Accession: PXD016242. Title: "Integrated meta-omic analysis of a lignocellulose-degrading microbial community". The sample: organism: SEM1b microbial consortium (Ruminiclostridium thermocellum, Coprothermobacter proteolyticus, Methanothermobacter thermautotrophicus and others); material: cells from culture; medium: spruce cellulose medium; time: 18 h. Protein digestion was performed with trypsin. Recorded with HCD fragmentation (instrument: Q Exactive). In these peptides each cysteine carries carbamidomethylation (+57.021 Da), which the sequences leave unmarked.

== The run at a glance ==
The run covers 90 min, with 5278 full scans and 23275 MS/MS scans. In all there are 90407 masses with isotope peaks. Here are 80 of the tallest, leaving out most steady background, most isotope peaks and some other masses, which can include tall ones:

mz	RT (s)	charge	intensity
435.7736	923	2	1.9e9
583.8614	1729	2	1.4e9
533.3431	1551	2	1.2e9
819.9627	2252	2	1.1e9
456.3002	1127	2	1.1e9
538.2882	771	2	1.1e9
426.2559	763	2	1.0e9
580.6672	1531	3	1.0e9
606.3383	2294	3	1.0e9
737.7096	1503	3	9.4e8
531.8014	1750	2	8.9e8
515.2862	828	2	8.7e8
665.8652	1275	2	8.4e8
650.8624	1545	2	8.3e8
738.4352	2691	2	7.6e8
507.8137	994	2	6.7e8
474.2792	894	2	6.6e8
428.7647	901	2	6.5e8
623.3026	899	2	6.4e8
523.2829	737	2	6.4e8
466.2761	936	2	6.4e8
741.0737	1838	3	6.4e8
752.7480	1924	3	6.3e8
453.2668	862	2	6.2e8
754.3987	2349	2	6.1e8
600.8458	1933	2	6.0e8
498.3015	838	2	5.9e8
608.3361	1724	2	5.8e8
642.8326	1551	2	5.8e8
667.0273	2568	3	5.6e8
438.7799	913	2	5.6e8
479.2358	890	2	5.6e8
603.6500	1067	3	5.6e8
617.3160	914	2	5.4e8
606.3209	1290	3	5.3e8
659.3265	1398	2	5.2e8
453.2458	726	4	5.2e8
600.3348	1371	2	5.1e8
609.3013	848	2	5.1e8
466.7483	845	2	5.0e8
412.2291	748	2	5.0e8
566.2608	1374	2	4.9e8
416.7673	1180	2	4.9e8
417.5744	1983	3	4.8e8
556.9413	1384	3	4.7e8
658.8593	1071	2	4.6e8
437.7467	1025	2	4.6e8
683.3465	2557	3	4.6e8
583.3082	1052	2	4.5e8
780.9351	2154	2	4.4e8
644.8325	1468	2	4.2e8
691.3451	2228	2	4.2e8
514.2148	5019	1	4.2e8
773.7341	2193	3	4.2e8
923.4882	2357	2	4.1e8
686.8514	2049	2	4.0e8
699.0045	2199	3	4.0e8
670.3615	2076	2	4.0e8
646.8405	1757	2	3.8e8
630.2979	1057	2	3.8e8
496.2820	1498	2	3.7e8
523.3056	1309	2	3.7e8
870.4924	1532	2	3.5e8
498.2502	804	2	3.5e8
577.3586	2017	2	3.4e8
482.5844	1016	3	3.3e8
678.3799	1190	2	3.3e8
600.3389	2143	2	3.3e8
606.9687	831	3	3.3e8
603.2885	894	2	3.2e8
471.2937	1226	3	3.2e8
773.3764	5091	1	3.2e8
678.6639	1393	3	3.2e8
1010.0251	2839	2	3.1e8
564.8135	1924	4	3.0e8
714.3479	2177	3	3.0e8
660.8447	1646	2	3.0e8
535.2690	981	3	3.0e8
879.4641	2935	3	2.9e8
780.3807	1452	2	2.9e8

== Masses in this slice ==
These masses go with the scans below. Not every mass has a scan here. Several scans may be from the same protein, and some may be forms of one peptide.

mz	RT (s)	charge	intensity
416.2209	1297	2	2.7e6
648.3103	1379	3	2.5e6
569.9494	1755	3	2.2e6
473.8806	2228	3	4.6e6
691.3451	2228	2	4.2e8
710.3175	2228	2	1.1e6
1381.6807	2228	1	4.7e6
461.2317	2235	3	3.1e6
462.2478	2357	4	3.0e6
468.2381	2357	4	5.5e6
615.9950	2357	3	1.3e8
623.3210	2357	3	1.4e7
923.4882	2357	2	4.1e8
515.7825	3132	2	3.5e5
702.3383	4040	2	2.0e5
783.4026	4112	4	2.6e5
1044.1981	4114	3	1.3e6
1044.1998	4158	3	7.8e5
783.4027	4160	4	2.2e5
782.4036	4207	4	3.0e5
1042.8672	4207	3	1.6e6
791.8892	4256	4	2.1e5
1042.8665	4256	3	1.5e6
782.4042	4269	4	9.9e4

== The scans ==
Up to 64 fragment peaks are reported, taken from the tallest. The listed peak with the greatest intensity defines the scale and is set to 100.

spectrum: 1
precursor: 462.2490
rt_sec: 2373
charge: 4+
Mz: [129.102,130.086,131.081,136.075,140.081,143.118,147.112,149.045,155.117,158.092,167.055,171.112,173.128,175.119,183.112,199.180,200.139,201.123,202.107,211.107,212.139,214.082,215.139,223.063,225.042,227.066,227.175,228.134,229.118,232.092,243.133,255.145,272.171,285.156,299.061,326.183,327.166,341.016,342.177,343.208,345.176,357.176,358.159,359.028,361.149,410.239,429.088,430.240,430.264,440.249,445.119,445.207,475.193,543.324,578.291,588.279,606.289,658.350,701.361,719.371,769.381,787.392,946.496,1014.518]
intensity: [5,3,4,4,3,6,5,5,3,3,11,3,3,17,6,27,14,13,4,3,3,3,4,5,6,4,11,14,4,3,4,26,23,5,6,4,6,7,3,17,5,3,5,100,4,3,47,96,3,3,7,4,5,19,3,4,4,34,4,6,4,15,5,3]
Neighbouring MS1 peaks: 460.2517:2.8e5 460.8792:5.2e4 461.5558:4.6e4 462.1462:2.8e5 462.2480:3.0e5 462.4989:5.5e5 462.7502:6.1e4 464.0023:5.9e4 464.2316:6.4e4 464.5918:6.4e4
Interpretation: LISGSFGGINLEDISAPR
Estimated confidence: 0.95
Protein: Malic protein NAD-binding protein (Cthe_0344, A3DCA3, Acetivibrio thermocellus)
Marked peaks:
- GI-CO internal, 143.118
- y1-NH3, 158.092
- GI internal, 171.112
- IS-CO internal, 173.128
- y1, 175.119
- IS-H2O internal, 183.112
- a2, 199.180
- IN-CO internal, 200.139
- IS internal, 201.123
- SGS-H2O internal, 214.082
- LE-CO internal, 215.139
- b2, 227.175
- IN internal, 228.134
- DI internal, 229.118
- SGS internal, 232.092
- LE internal, 243.133
- y2-NH3, 255.145
- y2, 272.171
- GIN internal, 285.156
- y3-NH3, 326.183
- GGIN internal, 342.177
- y3, 343.208
- ISGS internal, 345.176
- NLE internal, 357.176
- LED internal, 358.159
- y4, 430.240
- b5-H2O, 440.249
- y5, 543.324
- y6, 658.350
- b8-H2O, 701.361
- b8, 719.371
- y7-H2O, 769.381
- y7, 787.392
- b10, 946.496
- y9, 1014.518

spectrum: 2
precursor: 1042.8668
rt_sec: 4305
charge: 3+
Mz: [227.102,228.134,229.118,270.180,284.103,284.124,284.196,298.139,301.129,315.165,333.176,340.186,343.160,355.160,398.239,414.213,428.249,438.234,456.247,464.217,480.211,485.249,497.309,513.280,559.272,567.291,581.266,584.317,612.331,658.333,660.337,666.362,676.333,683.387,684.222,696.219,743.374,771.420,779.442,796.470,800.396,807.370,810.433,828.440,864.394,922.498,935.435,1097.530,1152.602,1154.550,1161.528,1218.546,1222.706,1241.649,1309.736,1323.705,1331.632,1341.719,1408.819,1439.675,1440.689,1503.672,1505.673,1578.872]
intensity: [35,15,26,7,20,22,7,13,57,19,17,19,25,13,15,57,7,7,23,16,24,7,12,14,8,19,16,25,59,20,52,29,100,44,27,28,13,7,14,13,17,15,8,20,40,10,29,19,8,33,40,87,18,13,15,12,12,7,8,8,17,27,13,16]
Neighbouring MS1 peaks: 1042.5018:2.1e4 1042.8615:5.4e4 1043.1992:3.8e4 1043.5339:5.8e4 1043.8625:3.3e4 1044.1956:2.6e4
Interpretation: WNLVAVITDGTAVLGLGDIGPEAGMPVM[Oxidation]EGK
Estimated confidence: 0.70
Competing matches: WNLVAVITDGTAVLGLGDIGPEAGM[Oxidation]PVMEGK, 0.30
The fragments leave the site open.
Protein: Malic protein NAD-binding protein (Cthe_0344, A3DCA3, Acetivibrio thermocellus)
Marked peaks (first sequence):
- PE internal, 227.102
- NL internal, 228.134
- DI internal, 229.118
- VAV internal, 270.180
- b2-NH3, 284.103
- GPE internal, 284.124
- LVA internal, 284.196
- PEA internal, 298.139
- b2, 301.129
- y3-H2O, 315.165
- y3, 333.176
- GLGD internal, 343.160
- GPEA internal, 355.160
- NLVA internal, 398.239
- b3, 414.213
- y4, 480.211
- b4, 513.280
- b5-NH3, 567.291
- y11++, 581.266
- b5, 584.317
- y6-CH4SO, 612.331
- b6-NH3, 666.362
- y6, 676.333
- b6, 683.387
- y7-CH4SO, 743.374
- b7-NH3, 779.442
- b7, 796.470
- y8-CH4SO, 800.396
- y7, 807.370
- y8, 864.394
- y9, 935.435
- y11-CH4SO, 1097.530
- b11-H2O, 1152.602
- y12-CH4SO, 1154.550
- y11, 1161.528
- y12, 1218.546
- b12, 1241.649
- y13, 1331.632
- y15-CH4SO, 1439.675
- y15, 1503.672

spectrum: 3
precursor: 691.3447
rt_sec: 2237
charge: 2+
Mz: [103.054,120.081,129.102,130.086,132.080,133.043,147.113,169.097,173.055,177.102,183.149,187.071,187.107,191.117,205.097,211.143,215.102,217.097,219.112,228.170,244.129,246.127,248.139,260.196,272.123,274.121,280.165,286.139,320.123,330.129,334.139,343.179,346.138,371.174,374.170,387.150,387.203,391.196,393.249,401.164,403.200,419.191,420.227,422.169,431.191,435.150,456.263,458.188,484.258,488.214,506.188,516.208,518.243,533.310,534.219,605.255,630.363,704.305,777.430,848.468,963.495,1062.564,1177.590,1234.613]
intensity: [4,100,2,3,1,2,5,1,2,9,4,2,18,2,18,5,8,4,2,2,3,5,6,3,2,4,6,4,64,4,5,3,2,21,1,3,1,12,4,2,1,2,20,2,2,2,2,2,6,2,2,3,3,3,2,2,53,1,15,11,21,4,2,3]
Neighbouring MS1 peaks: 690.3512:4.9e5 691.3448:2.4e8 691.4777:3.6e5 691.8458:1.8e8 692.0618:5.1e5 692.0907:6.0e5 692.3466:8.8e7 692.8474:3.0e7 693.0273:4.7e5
Interpretation: FGDVDAFPLCIK
Estimated confidence: 0.99
Protein: Malic protein NAD-binding protein (Cthe_0344, A3DCA3, Acetivibrio thermocellus)
Marked peaks:
- F immonium, 120.081
- y1-H2O, 129.102
- y1-NH3, 130.086
- C(cam) immonium, 133.043
- y1, 147.113
- GD internal, 173.055
- a2, 177.102
- PL-CO internal, 183.149
- DA internal, 187.071
- DV-CO internal, 187.107
- AF-CO internal, 191.117
- b2, 205.097
- PL internal, 211.143
- DV internal, 215.102
- AF internal, 219.112
- LC-CO internal, 246.127
- y2, 260.196
- GDV internal, 272.123
- LC internal, 274.121
- VDA internal, 286.139
- b3, 320.123
- DVD internal, 330.129
- DAF internal, 334.139
- PLC internal, 371.174
- GDVD internal, 387.150
- LCI internal, 387.203
- a4, 391.196
- DVDA internal, 401.164
- y3-NH3, 403.200
- b4, 419.191
- y3, 420.227
- DAFP internal, 431.191
- PLCI internal, 484.258
- b5-H2O, 516.208
- FPLC internal, 518.243
- y4, 533.310
- b5, 534.219
- b6, 605.255
- y5, 630.363
- y6, 777.430
- y7, 848.468
- y8, 963.495
- y9, 1062.564
- y10, 1177.590
- y11, 1234.613

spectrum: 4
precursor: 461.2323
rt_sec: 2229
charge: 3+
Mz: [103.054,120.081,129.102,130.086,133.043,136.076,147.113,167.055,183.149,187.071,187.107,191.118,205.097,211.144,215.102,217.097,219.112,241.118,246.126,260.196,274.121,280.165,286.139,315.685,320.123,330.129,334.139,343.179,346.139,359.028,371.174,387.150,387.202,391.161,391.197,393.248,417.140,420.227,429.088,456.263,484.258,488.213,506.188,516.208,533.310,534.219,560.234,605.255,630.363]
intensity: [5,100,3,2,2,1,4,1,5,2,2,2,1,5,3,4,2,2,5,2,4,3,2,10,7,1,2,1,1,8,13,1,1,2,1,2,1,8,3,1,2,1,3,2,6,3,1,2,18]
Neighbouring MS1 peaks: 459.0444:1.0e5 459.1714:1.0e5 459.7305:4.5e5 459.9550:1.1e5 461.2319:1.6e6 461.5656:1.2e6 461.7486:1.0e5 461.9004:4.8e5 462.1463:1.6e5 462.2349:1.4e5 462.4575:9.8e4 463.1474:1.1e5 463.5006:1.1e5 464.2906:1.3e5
Same neutral mass as scan 3, in a different charge state and at about the same time. The peaks in common include scan 3's b3, b5, b6, y1, y2, y3, y4 and y5.
Interpretation: FGDVDAFPLCIK
Estimated confidence: 0.99
Protein: Malic protein NAD-binding protein (Cthe_0344, A3DCA3, Acetivibrio thermocellus)
Marked peaks:
- F immonium, 120.081
- y1-H2O, 129.102
- y1-NH3, 130.086
- C(cam) immonium, 133.043
- y1, 147.113
- PL-CO internal, 183.149
- DA internal, 187.071
- DV-CO internal, 187.107
- AF-CO internal, 191.118
- b2, 205.097
- PL internal, 211.144
- DV internal, 215.102
- AF internal, 219.112
- LC-CO internal, 246.126
- y2, 260.196
- LC internal, 274.121
- VDA internal, 286.139
- y5++, 315.685
- b3, 320.123
- DVD internal, 330.129
- DAF internal, 334.139
- PLC internal, 371.174
- GDVD internal, 387.150
- y3, 420.227
- PLCI internal, 484.258
- b5-H2O, 516.208
- y4, 533.310
- b5, 534.219
- b6, 605.255
- y5, 630.363

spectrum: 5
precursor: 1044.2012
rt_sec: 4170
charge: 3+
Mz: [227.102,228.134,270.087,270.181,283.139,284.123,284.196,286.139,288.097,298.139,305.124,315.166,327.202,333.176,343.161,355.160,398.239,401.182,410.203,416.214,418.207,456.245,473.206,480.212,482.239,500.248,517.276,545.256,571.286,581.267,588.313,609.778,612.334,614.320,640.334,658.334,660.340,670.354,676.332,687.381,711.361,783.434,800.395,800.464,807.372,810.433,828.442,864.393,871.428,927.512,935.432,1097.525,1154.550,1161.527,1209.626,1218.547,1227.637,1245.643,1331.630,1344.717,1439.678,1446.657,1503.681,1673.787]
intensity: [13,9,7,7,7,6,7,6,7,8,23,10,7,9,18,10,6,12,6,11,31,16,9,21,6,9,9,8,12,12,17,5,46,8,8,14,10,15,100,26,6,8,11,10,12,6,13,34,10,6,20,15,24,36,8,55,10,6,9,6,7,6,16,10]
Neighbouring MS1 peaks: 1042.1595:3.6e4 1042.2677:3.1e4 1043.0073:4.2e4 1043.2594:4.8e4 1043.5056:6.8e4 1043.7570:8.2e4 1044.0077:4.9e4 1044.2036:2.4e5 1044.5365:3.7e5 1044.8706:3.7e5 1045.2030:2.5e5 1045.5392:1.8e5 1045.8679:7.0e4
Interpretation: W[Trp->Kynurenin]NLVAVITDGTAVLGLGDIGPEAGMPVM[Oxidation]EGK
Estimated confidence: 0.90
Protein: Malic protein NAD-binding protein (Cthe_0344, A3DCA3, Acetivibrio thermocellus)
Marked peaks:
- PE internal, 227.102
- NL internal, 228.134
- VAV internal, 270.181
- GPE internal, 284.123
- LVA internal, 284.196
- LGD internal, 286.139
- b2-NH3, 288.097
- PEA internal, 298.139
- b2, 305.124
- y3-H2O, 315.166
- NLV internal, 327.202
- y3, 333.176
- GLGD internal, 343.161
- GPEA internal, 355.160
- NLVA internal, 398.239
- b3-NH3, 401.182
- y4-CH4SO, 416.214
- b3, 418.207
- PVM[Oxidation]E internal, 473.206
- y4, 480.212
- b4-NH3, 500.248
- b4, 517.276
- b5-NH3, 571.286
- y11++, 581.267
- b5, 588.313
- y12++, 609.778
- y6-CH4SO, 612.334
- b6-NH3, 670.354
- y6, 676.332
- b6, 687.381
- b7-NH3, 783.434
- y8-CH4SO, 800.395
- b7, 800.464
- y7, 807.372
- y8, 864.393
- y9-CH4SO, 871.428
- y9, 935.432
- y11-CH4SO, 1097.525
- y12-CH4SO, 1154.550
- y11, 1161.527
- y12, 1218.547
- b12-H2O, 1227.637
- b12, 1245.643
- y13, 1331.630
- b13, 1344.717
- y15-CH4SO, 1439.678
- y14, 1446.657
- y15, 1503.681
- y17, 1673.787

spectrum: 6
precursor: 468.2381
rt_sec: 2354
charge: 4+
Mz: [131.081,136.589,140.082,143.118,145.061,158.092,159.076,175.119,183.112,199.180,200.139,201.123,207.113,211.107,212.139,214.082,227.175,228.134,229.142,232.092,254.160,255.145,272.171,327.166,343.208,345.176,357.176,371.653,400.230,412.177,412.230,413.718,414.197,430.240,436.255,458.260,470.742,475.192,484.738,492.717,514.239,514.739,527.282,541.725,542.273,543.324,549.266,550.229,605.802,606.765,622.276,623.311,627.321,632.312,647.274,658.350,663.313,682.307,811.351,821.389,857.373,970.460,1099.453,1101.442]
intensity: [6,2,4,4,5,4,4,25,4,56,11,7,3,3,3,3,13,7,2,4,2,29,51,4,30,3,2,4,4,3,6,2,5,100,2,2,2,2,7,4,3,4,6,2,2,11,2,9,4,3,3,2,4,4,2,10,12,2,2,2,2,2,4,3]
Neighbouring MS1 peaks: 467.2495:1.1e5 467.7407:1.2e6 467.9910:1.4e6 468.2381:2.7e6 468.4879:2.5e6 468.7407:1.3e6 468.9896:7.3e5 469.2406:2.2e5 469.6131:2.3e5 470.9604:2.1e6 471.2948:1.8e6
Relative to scan 1, the neutral mass is about 23.96 Da heavier. The peaks in common include that scan's b2, y1, y2, y3, y4, y5 and y6. Shifted by that mass: that scan's y7 to 811.351.
Interpretation: LISGSFGGINLEDISAPR and an aluminium ion in place of three protons (+23.958 Da), position not fixed by the fragments
Estimated confidence: 0.80
Competing matches: LLSGSFGGINLEDISAPR with an aluminium ion in place of three protons (+23.958 Da) (unlocalised), 0.10
The I/L forms fit the peaks equally well.
Protein: Malic protein NAD-binding protein (Cthe_0344, A3DCA3, Acetivibrio thermocellus)
Marked peaks (first sequence):
- SA-CO internal, 131.081
- y2++, 136.589
- SG internal, 145.061
- y1-NH3, 158.092
- SA internal, 159.076
- y1, 175.119
- IS-H2O internal, 183.112
- a2, 199.180
- IN-CO internal, 200.139
- IS internal, 201.123
- y4-NH3++, 207.113
- SGS-H2O internal, 214.082
- b2, 227.175
- IN internal, 228.134
- SGS internal, 232.092
- y2-H2O, 254.160
- y2-NH3, 255.145
- y2, 272.171
- y3, 343.208
- ISGS internal, 345.176
- y4-H2O, 412.230
- y4, 430.240
- b5, 458.260
- y5, 543.324
- y6, 658.350
- y7, 811.351

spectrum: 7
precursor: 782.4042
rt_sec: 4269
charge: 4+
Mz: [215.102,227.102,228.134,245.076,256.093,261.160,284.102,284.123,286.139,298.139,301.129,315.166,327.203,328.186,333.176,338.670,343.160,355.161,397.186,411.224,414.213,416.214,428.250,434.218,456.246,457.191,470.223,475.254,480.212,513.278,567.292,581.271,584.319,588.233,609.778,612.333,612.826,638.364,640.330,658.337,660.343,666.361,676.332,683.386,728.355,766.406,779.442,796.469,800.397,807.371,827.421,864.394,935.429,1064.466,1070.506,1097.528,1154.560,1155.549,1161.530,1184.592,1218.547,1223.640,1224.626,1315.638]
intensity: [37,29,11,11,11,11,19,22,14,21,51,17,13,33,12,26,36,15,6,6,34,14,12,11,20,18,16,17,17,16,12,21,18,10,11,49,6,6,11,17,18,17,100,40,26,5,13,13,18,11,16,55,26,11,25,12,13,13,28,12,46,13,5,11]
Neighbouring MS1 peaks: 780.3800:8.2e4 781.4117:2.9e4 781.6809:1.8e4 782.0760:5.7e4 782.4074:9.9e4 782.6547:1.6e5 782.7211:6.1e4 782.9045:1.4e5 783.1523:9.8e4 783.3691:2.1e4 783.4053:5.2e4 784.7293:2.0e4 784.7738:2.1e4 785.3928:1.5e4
Relative to scan 5, the neutral mass is about 3.99 Da lighter. Recurring here: scan 5's y6, y7, y8, y9, y11, y11++, y12 and y12++. Moved by the same mass: scan 5's b2 to 301.129, b3 to 414.213, b4 to 513.278, b5 to 584.319, b6 to 683.386.
Interpretation: WNLVAVITDGTAVLGLGDIGPEAGMPVM[Oxidation]EGK
Estimated confidence: 0.99
Protein: Malic protein NAD-binding protein (Cthe_0344, A3DCA3, Acetivibrio thermocellus)
Marked peaks:
- PE internal, 227.102
- NL internal, 228.134
- b2-NH3, 284.102
- GPE internal, 284.123
- LGD internal, 286.139
- PEA internal, 298.139
- b2, 301.129
- y3-H2O, 315.166
- NLV internal, 327.203
- y3, 333.176
- y6++, 338.670
- GLGD internal, 343.160
- GPEA internal, 355.161
- b3-NH3, 397.186
- b3, 414.213
- y4-CH4SO, 416.214
- y4, 480.212
- b4, 513.278
- b5-NH3, 567.292
- y11++, 581.271
- b5, 584.319
- y12++, 609.778
- y6-CH4SO, 612.333
- b6-NH3, 666.361
- y6, 676.332
- b6, 683.386
- precursor-CH4SO++++, 766.406
- b7-NH3, 779.442
- b7, 796.469
- y8-CH4SO, 800.397
- y7, 807.371
- y8, 864.394
- y9, 935.429
- y10, 1064.466
- y11-CH4SO, 1097.528
- y11, 1161.530
- y12, 1218.547
- b12-H2O, 1223.640
- b12-NH3, 1224.626

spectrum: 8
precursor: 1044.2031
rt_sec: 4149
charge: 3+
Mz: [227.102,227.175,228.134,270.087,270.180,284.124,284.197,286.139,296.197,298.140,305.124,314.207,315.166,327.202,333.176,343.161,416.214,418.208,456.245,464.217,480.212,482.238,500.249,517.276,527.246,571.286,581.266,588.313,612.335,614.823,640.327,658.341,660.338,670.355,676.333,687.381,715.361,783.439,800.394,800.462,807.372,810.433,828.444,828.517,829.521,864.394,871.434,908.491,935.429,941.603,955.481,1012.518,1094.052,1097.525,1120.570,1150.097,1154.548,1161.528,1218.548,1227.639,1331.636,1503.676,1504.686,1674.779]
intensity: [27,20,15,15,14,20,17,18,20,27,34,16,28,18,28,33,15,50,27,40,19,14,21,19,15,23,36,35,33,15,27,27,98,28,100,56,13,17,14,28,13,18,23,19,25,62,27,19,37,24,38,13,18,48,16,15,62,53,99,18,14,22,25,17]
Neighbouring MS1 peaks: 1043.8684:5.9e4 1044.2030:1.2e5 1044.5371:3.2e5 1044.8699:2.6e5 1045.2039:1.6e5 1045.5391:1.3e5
The same precursor as scan 5 and at about the same time. A modification may sit on another residue here, which would move the fragments between the two sites. The peaks in common include scan 5's y7, y8, y9, y11, y11++, y12, y13 and y15.
Interpretation: W[Trp->Kynurenin]NLVAVITDGTAVLGLGDIGPEAGM[Oxidation]PVMEGK
Estimated confidence: 0.50
Competing matches: W[Trp->Kynurenin]NLVAVITDGTAVLGLGDIGPEAGMPVM[Oxidation]EGK, 0.35
The fragments leave the site open.
Protein: Malic protein NAD-binding protein (Cthe_0344, A3DCA3, Acetivibrio thermocellus)
Marked peaks (first sequence):
- PE internal, 227.102
- NL internal, 228.134
- VAV internal, 270.180
- GPE internal, 284.124
- LVA internal, 284.197
- LGD internal, 286.139
- VIT-H2O internal, 296.197
- PEA internal, 298.140
- b2, 305.124
- VIT internal, 314.207
- y3-H2O, 315.166
- NLV internal, 327.202
- y3, 333.176
- GLGD internal, 343.161
- b3, 418.208
- y4, 464.217
- b4-NH3, 500.249
- b4, 517.276
- b5-NH3, 571.286
- y11++, 581.266
- b5, 588.313
- y6, 660.338
- b6-NH3, 670.355
- b6, 687.381
- b7-NH3, 783.439
- y8-CH4SO, 800.394
- b7, 800.462
- y7, 807.372
- y8, 864.394
- y9-CH4SO, 871.434
- y9, 935.429
- y11-CH4SO, 1097.525
- y12-CH4SO, 1154.548
- y11, 1161.528
- y12, 1218.548
- b12-H2O, 1227.639
- y13, 1331.636
- y15, 1503.676
- y15 13C, 1504.686

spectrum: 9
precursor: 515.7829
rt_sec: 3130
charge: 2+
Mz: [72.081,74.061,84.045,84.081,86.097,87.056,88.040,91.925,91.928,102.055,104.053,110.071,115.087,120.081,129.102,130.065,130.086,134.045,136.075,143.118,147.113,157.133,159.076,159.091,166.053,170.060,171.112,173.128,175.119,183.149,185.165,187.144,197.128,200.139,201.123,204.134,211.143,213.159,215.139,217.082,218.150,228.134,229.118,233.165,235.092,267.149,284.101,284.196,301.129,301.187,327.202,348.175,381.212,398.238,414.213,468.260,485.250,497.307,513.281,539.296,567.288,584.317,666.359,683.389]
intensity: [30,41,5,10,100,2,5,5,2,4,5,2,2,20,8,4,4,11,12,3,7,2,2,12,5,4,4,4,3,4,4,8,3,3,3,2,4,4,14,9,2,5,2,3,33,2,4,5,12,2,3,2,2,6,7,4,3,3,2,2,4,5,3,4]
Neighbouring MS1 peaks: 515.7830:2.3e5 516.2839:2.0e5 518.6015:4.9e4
Compared with scan 7, this peptide measures about 2096.04 Da lighter. The peaks in common include scan 7's b2, b3, b4, b5 and b6.
Interpretation: WNLVAVITD
Estimated confidence: 0.99
Protein: Malic protein NAD-binding protein (Cthe_0344, A3DCA3, Acetivibrio thermocellus)
Marked peaks:
- V immonium, 72.081
- T immonium, 74.061
- L/I immonium, 86.097
- N immonium, 87.056
- D immonium, 88.040
- y1, 134.045
- VA-CO internal, 143.118
- W immonium, 159.091
- VA internal, 171.112
- LV-CO internal, 185.165
- IT-CO internal, 187.144
- IT-H2O internal, 197.128
- NL-CO internal, 200.139
- LV internal, 213.159
- IT internal, 215.139
- y2-H2O, 217.082
- NL internal, 228.134
- y2, 235.092
- b2-NH3, 284.101
- LVA internal, 284.196
- b2, 301.129
- NLV internal, 327.202
- y3, 348.175
- NLVA internal, 398.238
- b3, 414.213
- b4, 513.281
- b5-NH3, 567.288
- b5, 584.317
- b6-NH3, 666.359
- b6, 683.389

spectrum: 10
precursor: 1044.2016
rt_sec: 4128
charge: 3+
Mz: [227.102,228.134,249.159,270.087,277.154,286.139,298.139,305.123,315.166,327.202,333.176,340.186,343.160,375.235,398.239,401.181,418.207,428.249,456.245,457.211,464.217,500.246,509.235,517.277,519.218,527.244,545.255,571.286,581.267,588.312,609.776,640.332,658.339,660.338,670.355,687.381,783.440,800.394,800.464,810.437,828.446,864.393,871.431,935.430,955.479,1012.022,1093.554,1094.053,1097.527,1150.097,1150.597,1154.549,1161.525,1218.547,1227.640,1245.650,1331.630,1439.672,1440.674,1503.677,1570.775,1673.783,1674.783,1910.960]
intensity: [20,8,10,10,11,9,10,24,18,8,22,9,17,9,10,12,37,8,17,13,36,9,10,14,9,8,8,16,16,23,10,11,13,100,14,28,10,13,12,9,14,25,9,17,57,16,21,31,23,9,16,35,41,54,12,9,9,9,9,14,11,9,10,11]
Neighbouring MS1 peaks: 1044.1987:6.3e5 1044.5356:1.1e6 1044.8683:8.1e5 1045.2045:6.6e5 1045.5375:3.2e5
The same precursor as scan 5. A modification may sit on another residue here, which would move the fragments between the two sites. The peaks in common include scan 5's y9, y11, y11++, y12, y12++, y13, y15 and y17.
Interpretation: W[Trp->Kynurenin]NLVAVITDGTAVLGLGDIGPEAGM[Oxidation]PVMEGK
Estimated confidence: 0.85
Protein: Malic protein NAD-binding protein (Cthe_0344, A3DCA3, Acetivibrio thermocellus)
Marked peaks:
- PE internal, 227.102
- NL internal, 228.134
- LGD internal, 286.139
- PEA internal, 298.139
- b2, 305.123
- y3-H2O, 315.166
- NLV internal, 327.202
- y3, 333.176
- GLGD internal, 343.160
- NLVA internal, 398.239
- b3-NH3, 401.181
- b3, 418.207
- PVME internal, 457.211
- y4, 464.217
- b4-NH3, 500.246
- b4, 517.277
- b5-NH3, 571.286
- y11++, 581.267
- b5, 588.312
- y12++, 609.776
- y6, 660.338
- b6-NH3, 670.355
- b6, 687.381
- b7-NH3, 783.440
- y8-CH4SO, 800.394
- b7, 800.464
- y8, 864.393
- y9-CH4SO, 871.431
- y9, 935.430
- y11-CH4SO, 1097.527
- y12-CH4SO, 1154.549
- y11, 1161.525
- y12, 1218.547
- b12-H2O, 1227.640
- b12, 1245.650
- y13, 1331.630
- y15-CH4SO, 1439.672
- y15-CH4SO 13C, 1440.674
- y15, 1503.677
- y17, 1673.783
- y17 13C, 1674.783

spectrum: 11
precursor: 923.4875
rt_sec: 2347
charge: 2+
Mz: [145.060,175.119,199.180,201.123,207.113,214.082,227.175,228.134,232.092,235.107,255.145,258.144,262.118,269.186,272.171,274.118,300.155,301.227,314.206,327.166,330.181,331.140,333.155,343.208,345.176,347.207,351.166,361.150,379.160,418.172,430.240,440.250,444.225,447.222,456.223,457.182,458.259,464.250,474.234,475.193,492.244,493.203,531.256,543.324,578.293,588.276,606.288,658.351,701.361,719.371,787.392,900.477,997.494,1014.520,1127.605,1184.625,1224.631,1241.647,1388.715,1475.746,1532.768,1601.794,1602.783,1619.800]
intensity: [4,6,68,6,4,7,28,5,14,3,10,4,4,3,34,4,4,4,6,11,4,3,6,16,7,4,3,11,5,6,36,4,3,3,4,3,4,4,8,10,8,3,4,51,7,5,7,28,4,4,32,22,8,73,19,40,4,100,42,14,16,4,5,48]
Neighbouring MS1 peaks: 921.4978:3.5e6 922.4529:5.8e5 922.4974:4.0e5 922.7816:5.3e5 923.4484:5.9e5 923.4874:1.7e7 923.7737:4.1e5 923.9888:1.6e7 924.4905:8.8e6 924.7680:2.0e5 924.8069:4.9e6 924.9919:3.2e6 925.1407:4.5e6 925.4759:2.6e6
The same neutral mass as scan 1, in a different charge state and at about the same time. Shared peaks include scan 1's y1, y2, y3, y4, y5, y6, y7 and y9.
Interpretation: LISGSFGGINLEDISAPR
Estimated confidence: 0.95
Protein: Malic protein NAD-binding protein (Cthe_0344, A3DCA3, Acetivibrio thermocellus)
Marked peaks:
- SG internal, 145.060
- y1, 175.119
- a2, 199.180
- IS internal, 201.123
- SF-CO internal, 207.113
- SGS-H2O internal, 214.082
- b2, 227.175
- IN internal, 228.134
- SGS internal, 232.092
- SF internal, 235.107
- y2-NH3, 255.145
- ISG internal, 258.144
- FGG internal, 262.118
- y2, 272.171
- b3, 314.206
- y3, 343.208
- ISGS internal, 345.176
- SGSF internal, 379.160
- y4, 430.240
- b5-H2O, 440.250
- b5, 458.259
- y5, 543.324
- y6, 658.351
- b8-H2O, 701.361
- b8, 719.371
- y7, 787.392
- y8, 900.477
- y9-NH3, 997.494
- y9, 1014.520
- y10, 1127.605
- y11, 1184.625
- y12-NH3, 1224.631
- y12, 1241.647
- y13, 1388.715
- y14, 1475.746
- y15, 1532.768
- y16-H2O, 1601.794
- y16-NH3, 1602.783
- y16, 1619.800

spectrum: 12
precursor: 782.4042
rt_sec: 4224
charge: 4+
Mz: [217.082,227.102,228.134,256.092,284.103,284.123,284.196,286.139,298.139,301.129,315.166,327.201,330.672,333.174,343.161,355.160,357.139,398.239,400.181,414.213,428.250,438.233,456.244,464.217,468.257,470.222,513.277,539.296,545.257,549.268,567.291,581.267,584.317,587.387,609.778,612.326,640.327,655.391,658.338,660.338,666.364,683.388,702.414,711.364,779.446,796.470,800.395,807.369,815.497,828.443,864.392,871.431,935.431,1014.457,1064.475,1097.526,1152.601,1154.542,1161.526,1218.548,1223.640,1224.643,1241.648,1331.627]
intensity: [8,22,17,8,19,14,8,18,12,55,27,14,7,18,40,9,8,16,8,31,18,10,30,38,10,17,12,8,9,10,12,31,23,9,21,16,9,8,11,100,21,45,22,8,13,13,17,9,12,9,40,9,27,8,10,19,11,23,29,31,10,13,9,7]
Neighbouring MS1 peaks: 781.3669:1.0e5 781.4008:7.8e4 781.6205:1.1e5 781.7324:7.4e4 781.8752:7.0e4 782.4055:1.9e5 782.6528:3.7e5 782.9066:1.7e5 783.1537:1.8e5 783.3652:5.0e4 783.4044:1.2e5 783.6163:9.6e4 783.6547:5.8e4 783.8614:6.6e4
Same precursor as scan 7. A modification may sit on another residue here, which would move the fragments between the two sites. Recurring here: that scan's y7, y8, y9, y10, y11, y11++, y12 and y12++.
Interpretation: WNLVAVITDGTAVLGLGDIGPEAGM[Oxidation]PVMEGK
Estimated confidence: 0.99
Protein: Malic protein NAD-binding protein (Cthe_0344, A3DCA3, Acetivibrio thermocellus)
Marked peaks:
- TD internal, 217.082
- PE internal, 227.102
- NL internal, 228.134
- b2-NH3, 284.103
- GPE internal, 284.123
- LVA internal, 284.196
- LGD internal, 286.139
- PEA internal, 298.139
- b2, 301.129
- y3-H2O, 315.166
- NLV internal, 327.201
- y6++, 330.672
- y3, 333.174
- GLGD internal, 343.161
- GPEA internal, 355.160
- NLVA internal, 398.239
- b3, 414.213
- y4, 464.217
- b4, 513.277
- y11-CH4SO++, 549.268
- b5-NH3, 567.291
- y11++, 581.267
- b5, 584.317
- y12++, 609.778
- a6, 655.391
- y6, 660.338
- b6-NH3, 666.364
- b6, 683.388
- b7-NH3, 779.446
- b7, 796.470
- y8-CH4SO, 800.395
- y7, 807.369
- y8, 864.392
- y9-CH4SO, 871.431
- y9, 935.431
- y10, 1064.475
- y11-CH4SO, 1097.526
- b11-H2O, 1152.601
- y12-CH4SO, 1154.542
- y11, 1161.526
- y12, 1218.548
- b12-H2O, 1223.640
- b12-H2O 13C, 1224.643
- b12, 1241.648
- y13, 1331.627

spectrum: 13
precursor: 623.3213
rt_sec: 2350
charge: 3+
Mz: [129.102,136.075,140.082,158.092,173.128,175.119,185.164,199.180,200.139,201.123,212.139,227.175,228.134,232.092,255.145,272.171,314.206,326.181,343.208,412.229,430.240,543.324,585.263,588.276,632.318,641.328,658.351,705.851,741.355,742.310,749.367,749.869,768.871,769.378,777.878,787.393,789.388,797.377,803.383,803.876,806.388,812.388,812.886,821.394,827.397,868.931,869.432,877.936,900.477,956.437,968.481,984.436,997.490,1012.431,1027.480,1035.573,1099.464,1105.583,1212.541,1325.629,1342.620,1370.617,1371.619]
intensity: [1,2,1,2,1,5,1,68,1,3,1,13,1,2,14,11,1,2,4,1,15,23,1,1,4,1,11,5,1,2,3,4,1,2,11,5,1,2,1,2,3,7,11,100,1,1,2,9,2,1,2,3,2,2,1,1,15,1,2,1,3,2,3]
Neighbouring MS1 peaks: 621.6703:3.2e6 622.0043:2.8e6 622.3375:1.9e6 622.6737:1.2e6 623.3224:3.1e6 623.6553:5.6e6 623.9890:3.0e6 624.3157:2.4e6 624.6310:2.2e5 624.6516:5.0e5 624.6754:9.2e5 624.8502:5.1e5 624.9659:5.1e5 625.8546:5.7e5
Interpretation: unassigned

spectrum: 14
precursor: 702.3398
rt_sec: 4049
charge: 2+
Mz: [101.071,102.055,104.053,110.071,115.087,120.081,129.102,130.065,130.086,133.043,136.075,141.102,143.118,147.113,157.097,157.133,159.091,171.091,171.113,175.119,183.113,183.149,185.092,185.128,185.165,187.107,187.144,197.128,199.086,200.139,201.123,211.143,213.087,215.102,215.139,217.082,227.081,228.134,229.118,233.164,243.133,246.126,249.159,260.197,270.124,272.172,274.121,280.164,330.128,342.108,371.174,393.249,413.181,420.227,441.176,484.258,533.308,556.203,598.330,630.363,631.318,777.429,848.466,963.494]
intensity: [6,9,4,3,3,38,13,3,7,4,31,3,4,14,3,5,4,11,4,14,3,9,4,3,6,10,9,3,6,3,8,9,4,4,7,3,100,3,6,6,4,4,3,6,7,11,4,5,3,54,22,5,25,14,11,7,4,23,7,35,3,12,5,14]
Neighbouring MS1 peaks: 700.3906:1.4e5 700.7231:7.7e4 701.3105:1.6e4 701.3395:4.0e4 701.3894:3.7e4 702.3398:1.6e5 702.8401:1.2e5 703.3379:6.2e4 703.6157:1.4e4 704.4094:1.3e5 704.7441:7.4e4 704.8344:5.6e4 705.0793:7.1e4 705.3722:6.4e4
Compared with scan 4, the neutral mass is about 21.99 Da heavier. Recurring here: scan 4's y1, y2, y3, y4 and y5. Shifted by that mass: that scan's b3 to 342.108, b5 to 556.203.
Interpretation: FGDVDAFPLCIK with a sodium ion in place of a proton (+21.982 Da) (unlocalised)
Estimated confidence: 0.90
Protein: Malic protein NAD-binding protein (Cthe_0344, A3DCA3, Acetivibrio thermocellus)
Marked peaks:
- F immonium, 120.081
- y1-H2O, 129.102
- y1-NH3, 130.086
- C(cam) immonium, 133.043
- y1, 147.113
- y2, 260.197
- b3, 342.108
- PLC internal, 371.174
- a4, 413.181
- y3, 420.227
- b4, 441.176
- PLCI internal, 484.258
- y4, 533.308
- b5, 556.203
- y5, 630.363
- y6, 777.429
- y7, 848.466
- y8, 963.494

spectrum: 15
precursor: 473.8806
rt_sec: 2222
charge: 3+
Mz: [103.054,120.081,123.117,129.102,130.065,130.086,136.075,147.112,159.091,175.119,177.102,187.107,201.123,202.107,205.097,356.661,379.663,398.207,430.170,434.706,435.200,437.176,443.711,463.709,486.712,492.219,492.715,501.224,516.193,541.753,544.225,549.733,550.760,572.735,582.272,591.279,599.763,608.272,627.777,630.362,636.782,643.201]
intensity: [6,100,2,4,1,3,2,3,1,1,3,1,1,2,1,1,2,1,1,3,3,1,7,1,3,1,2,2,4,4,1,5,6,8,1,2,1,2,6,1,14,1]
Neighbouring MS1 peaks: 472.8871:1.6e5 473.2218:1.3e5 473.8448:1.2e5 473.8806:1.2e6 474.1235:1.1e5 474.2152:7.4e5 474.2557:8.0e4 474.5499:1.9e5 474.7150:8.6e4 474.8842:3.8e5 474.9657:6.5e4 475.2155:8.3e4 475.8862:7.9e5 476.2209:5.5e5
Relative to scan 4, this peptide measures about 37.94 Da heavier. The peaks in common include that scan's b2, y1 and y5. Shifted by that mass: that scan's b6 to 643.201.
Interpretation: FGDVDAFPLCIK with a calcium ion in place of two protons (+37.947 Da) (unlocalised)
Estimated confidence: 0.90
Protein: Malic protein NAD-binding protein (Cthe_0344, A3DCA3, Acetivibrio thermocellus)
Marked peaks:
- F immonium, 120.081
- y1-H2O, 129.102
- y1-NH3, 130.086
- y1, 147.112
- a2, 177.102
- b2, 205.097
- y8-H2O++, 492.219
- y8-NH3++, 492.715
- y8++, 501.224
- y9-H2O++, 541.753
- y9++, 550.760
- y10-NH3++, 599.763
- y10++, 608.272
- y11-H2O++, 627.777
- y5, 630.362
- y11++, 636.782
- b6, 643.201

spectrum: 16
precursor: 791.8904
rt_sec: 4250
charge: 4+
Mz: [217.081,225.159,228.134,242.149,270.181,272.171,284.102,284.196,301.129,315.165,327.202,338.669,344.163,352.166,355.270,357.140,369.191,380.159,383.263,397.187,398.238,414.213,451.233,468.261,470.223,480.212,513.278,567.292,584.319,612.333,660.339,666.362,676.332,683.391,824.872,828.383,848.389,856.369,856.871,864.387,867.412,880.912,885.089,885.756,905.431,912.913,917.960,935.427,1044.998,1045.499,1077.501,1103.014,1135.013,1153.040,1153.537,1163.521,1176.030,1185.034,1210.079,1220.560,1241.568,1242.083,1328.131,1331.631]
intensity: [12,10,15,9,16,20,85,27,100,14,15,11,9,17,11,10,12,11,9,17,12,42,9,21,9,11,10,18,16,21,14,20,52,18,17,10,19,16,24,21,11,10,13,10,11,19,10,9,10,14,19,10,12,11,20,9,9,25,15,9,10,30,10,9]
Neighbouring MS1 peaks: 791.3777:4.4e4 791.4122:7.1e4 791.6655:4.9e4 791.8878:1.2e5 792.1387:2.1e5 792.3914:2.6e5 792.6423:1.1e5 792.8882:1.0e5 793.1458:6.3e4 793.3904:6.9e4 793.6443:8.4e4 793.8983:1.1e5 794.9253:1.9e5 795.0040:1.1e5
Interpretation: WNLVAVITDGTAVLGLGDIGPEAGMPVM[Oxidation]EGK, carrying a potassium ion in place of a proton (+37.956 Da) at an undetermined site
Estimated confidence: 0.40
Protein: Malic protein NAD-binding protein (Cthe_0344, A3DCA3, Acetivibrio thermocellus), if the peptide is right
Marked peaks:
- TD internal, 217.081
- NL internal, 228.134
- VAV internal, 270.181
- b2-NH3, 284.102
- LVA internal, 284.196
- b2, 301.129
- y3-H2O, 315.165
- NLV internal, 327.202
- y6++, 338.669
- PVM[Oxidation] internal, 344.163
- LVAV internal, 383.263
- b3-NH3, 397.187
- NLVA internal, 398.238
- b3, 414.213
- y4, 480.212
- b4, 513.278
- b5-NH3, 567.292
- b5, 584.319
- y6-CH4SO, 612.333
- b6-NH3, 666.362
- y6, 676.332
- b6, 683.391
- y17++, 856.369
- y17++ 13C, 856.871
- y8, 864.387
- y18-CH4SO++, 880.912
- y18++, 912.913
- y9, 935.427
- y24-CH4SO++, 1153.040
- y24-CH4SO++ 13C, 1153.537
- y24-H2O++, 1176.030
- y24++, 1185.034
- y25++, 1241.568
- y13, 1331.631

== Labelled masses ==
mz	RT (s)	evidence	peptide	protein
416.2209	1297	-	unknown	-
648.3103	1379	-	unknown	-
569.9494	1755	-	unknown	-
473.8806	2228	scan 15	FGDVDAFPLCIK + a calcium ion in place of two protons (+37.947 Da) (site open)	Malic protein NAD-binding protein (A3DCA3)
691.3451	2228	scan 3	FGDVDAFPLCIK	Malic protein NAD-binding protein (A3DCA3)
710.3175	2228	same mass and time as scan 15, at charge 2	FGDVDAFPLCIK with a calcium ion in place of two protons (+37.947 Da); the site is not settled	Malic protein NAD-binding protein (A3DCA3)
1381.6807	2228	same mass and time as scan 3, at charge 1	FGDVDAFPLCIK	Malic protein NAD-binding protein (A3DCA3)
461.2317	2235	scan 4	FGDVDAFPLCIK	Malic protein NAD-binding protein (A3DCA3)
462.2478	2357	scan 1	LISGSFGGINLEDISAPR	Malic protein NAD-binding protein (A3DCA3)
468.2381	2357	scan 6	LISGSFGGINLEDISAPR and an aluminium ion in place of three protons (+23.958 Da), position not fixed by the fragments (I or L uncertain)	Malic protein NAD-binding protein (A3DCA3)
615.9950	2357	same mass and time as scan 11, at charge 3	LISGSFGGINLEDISAPR	Malic protein NAD-binding protein (A3DCA3)
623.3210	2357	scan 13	unknown	-
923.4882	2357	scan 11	LISGSFGGINLEDISAPR	Malic protein NAD-binding protein (A3DCA3)
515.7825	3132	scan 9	WNLVAVITD	Malic protein NAD-binding protein (A3DCA3)
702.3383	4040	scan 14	FGDVDAFPLCIK plus a sodium ion in place of a proton (+21.982 Da), site not determined	Malic protein NAD-binding protein (A3DCA3)
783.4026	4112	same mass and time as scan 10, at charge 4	W[Trp->Kynurenin]NLVAVITDGTAVLGLGDIGPEAGM[Oxidation]PVMEGK	Malic protein NAD-binding protein (A3DCA3)
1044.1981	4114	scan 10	W[Trp->Kynurenin]NLVAVITDGTAVLGLGDIGPEAGM[Oxidation]PVMEGK	Malic protein NAD-binding protein (A3DCA3)
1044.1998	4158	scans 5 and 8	W[Trp->Kynurenin]NLVAVITDGTAVLGLGDIGPEAGMPVM[Oxidation]EGK	Malic protein NAD-binding protein (A3DCA3)
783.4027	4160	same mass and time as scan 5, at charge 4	W[Trp->Kynurenin]NLVAVITDGTAVLGLGDIGPEAGMPVM[Oxidation]EGK	Malic protein NAD-binding protein (A3DCA3)
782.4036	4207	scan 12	WNLVAVITDGTAVLGLGDIGPEAGM[Oxidation]PVMEGK	Malic protein NAD-binding protein (A3DCA3)
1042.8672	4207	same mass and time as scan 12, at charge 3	WNLVAVITDGTAVLGLGDIGPEAGM[Oxidation]PVMEGK	Malic protein NAD-binding protein (A3DCA3)
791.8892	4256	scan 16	WNLVAVITDGTAVLGLGDIGPEAGMPVM[Oxidation]EGK plus a potassium ion in place of a proton (+37.956 Da), site not determined (only a guess)	Malic protein NAD-binding protein (A3DCA3), if the peptide is right
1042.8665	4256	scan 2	WNLVAVITDGTAVLGLGDIGPEAGMPVM[Oxidation]EGK (site uncertain)	Malic protein NAD-binding protein (A3DCA3)
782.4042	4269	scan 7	WNLVAVITDGTAVLGLGDIGPEAGMPVM[Oxidation]EGK	Malic protein NAD-binding protein (A3DCA3)

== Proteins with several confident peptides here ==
- Scans 1, 2, 3, 4, 5, 6, 7, 8, 9, 10, 11, 12, 14 and 15: 4 peptides of Malic protein NAD-binding protein (Cthe_0344, A3DCA3, Acetivibrio thermocellus). These scans cover residues 61-91, 98-109 and 122-139 of its 390 residues. Scan 16 may belong here too.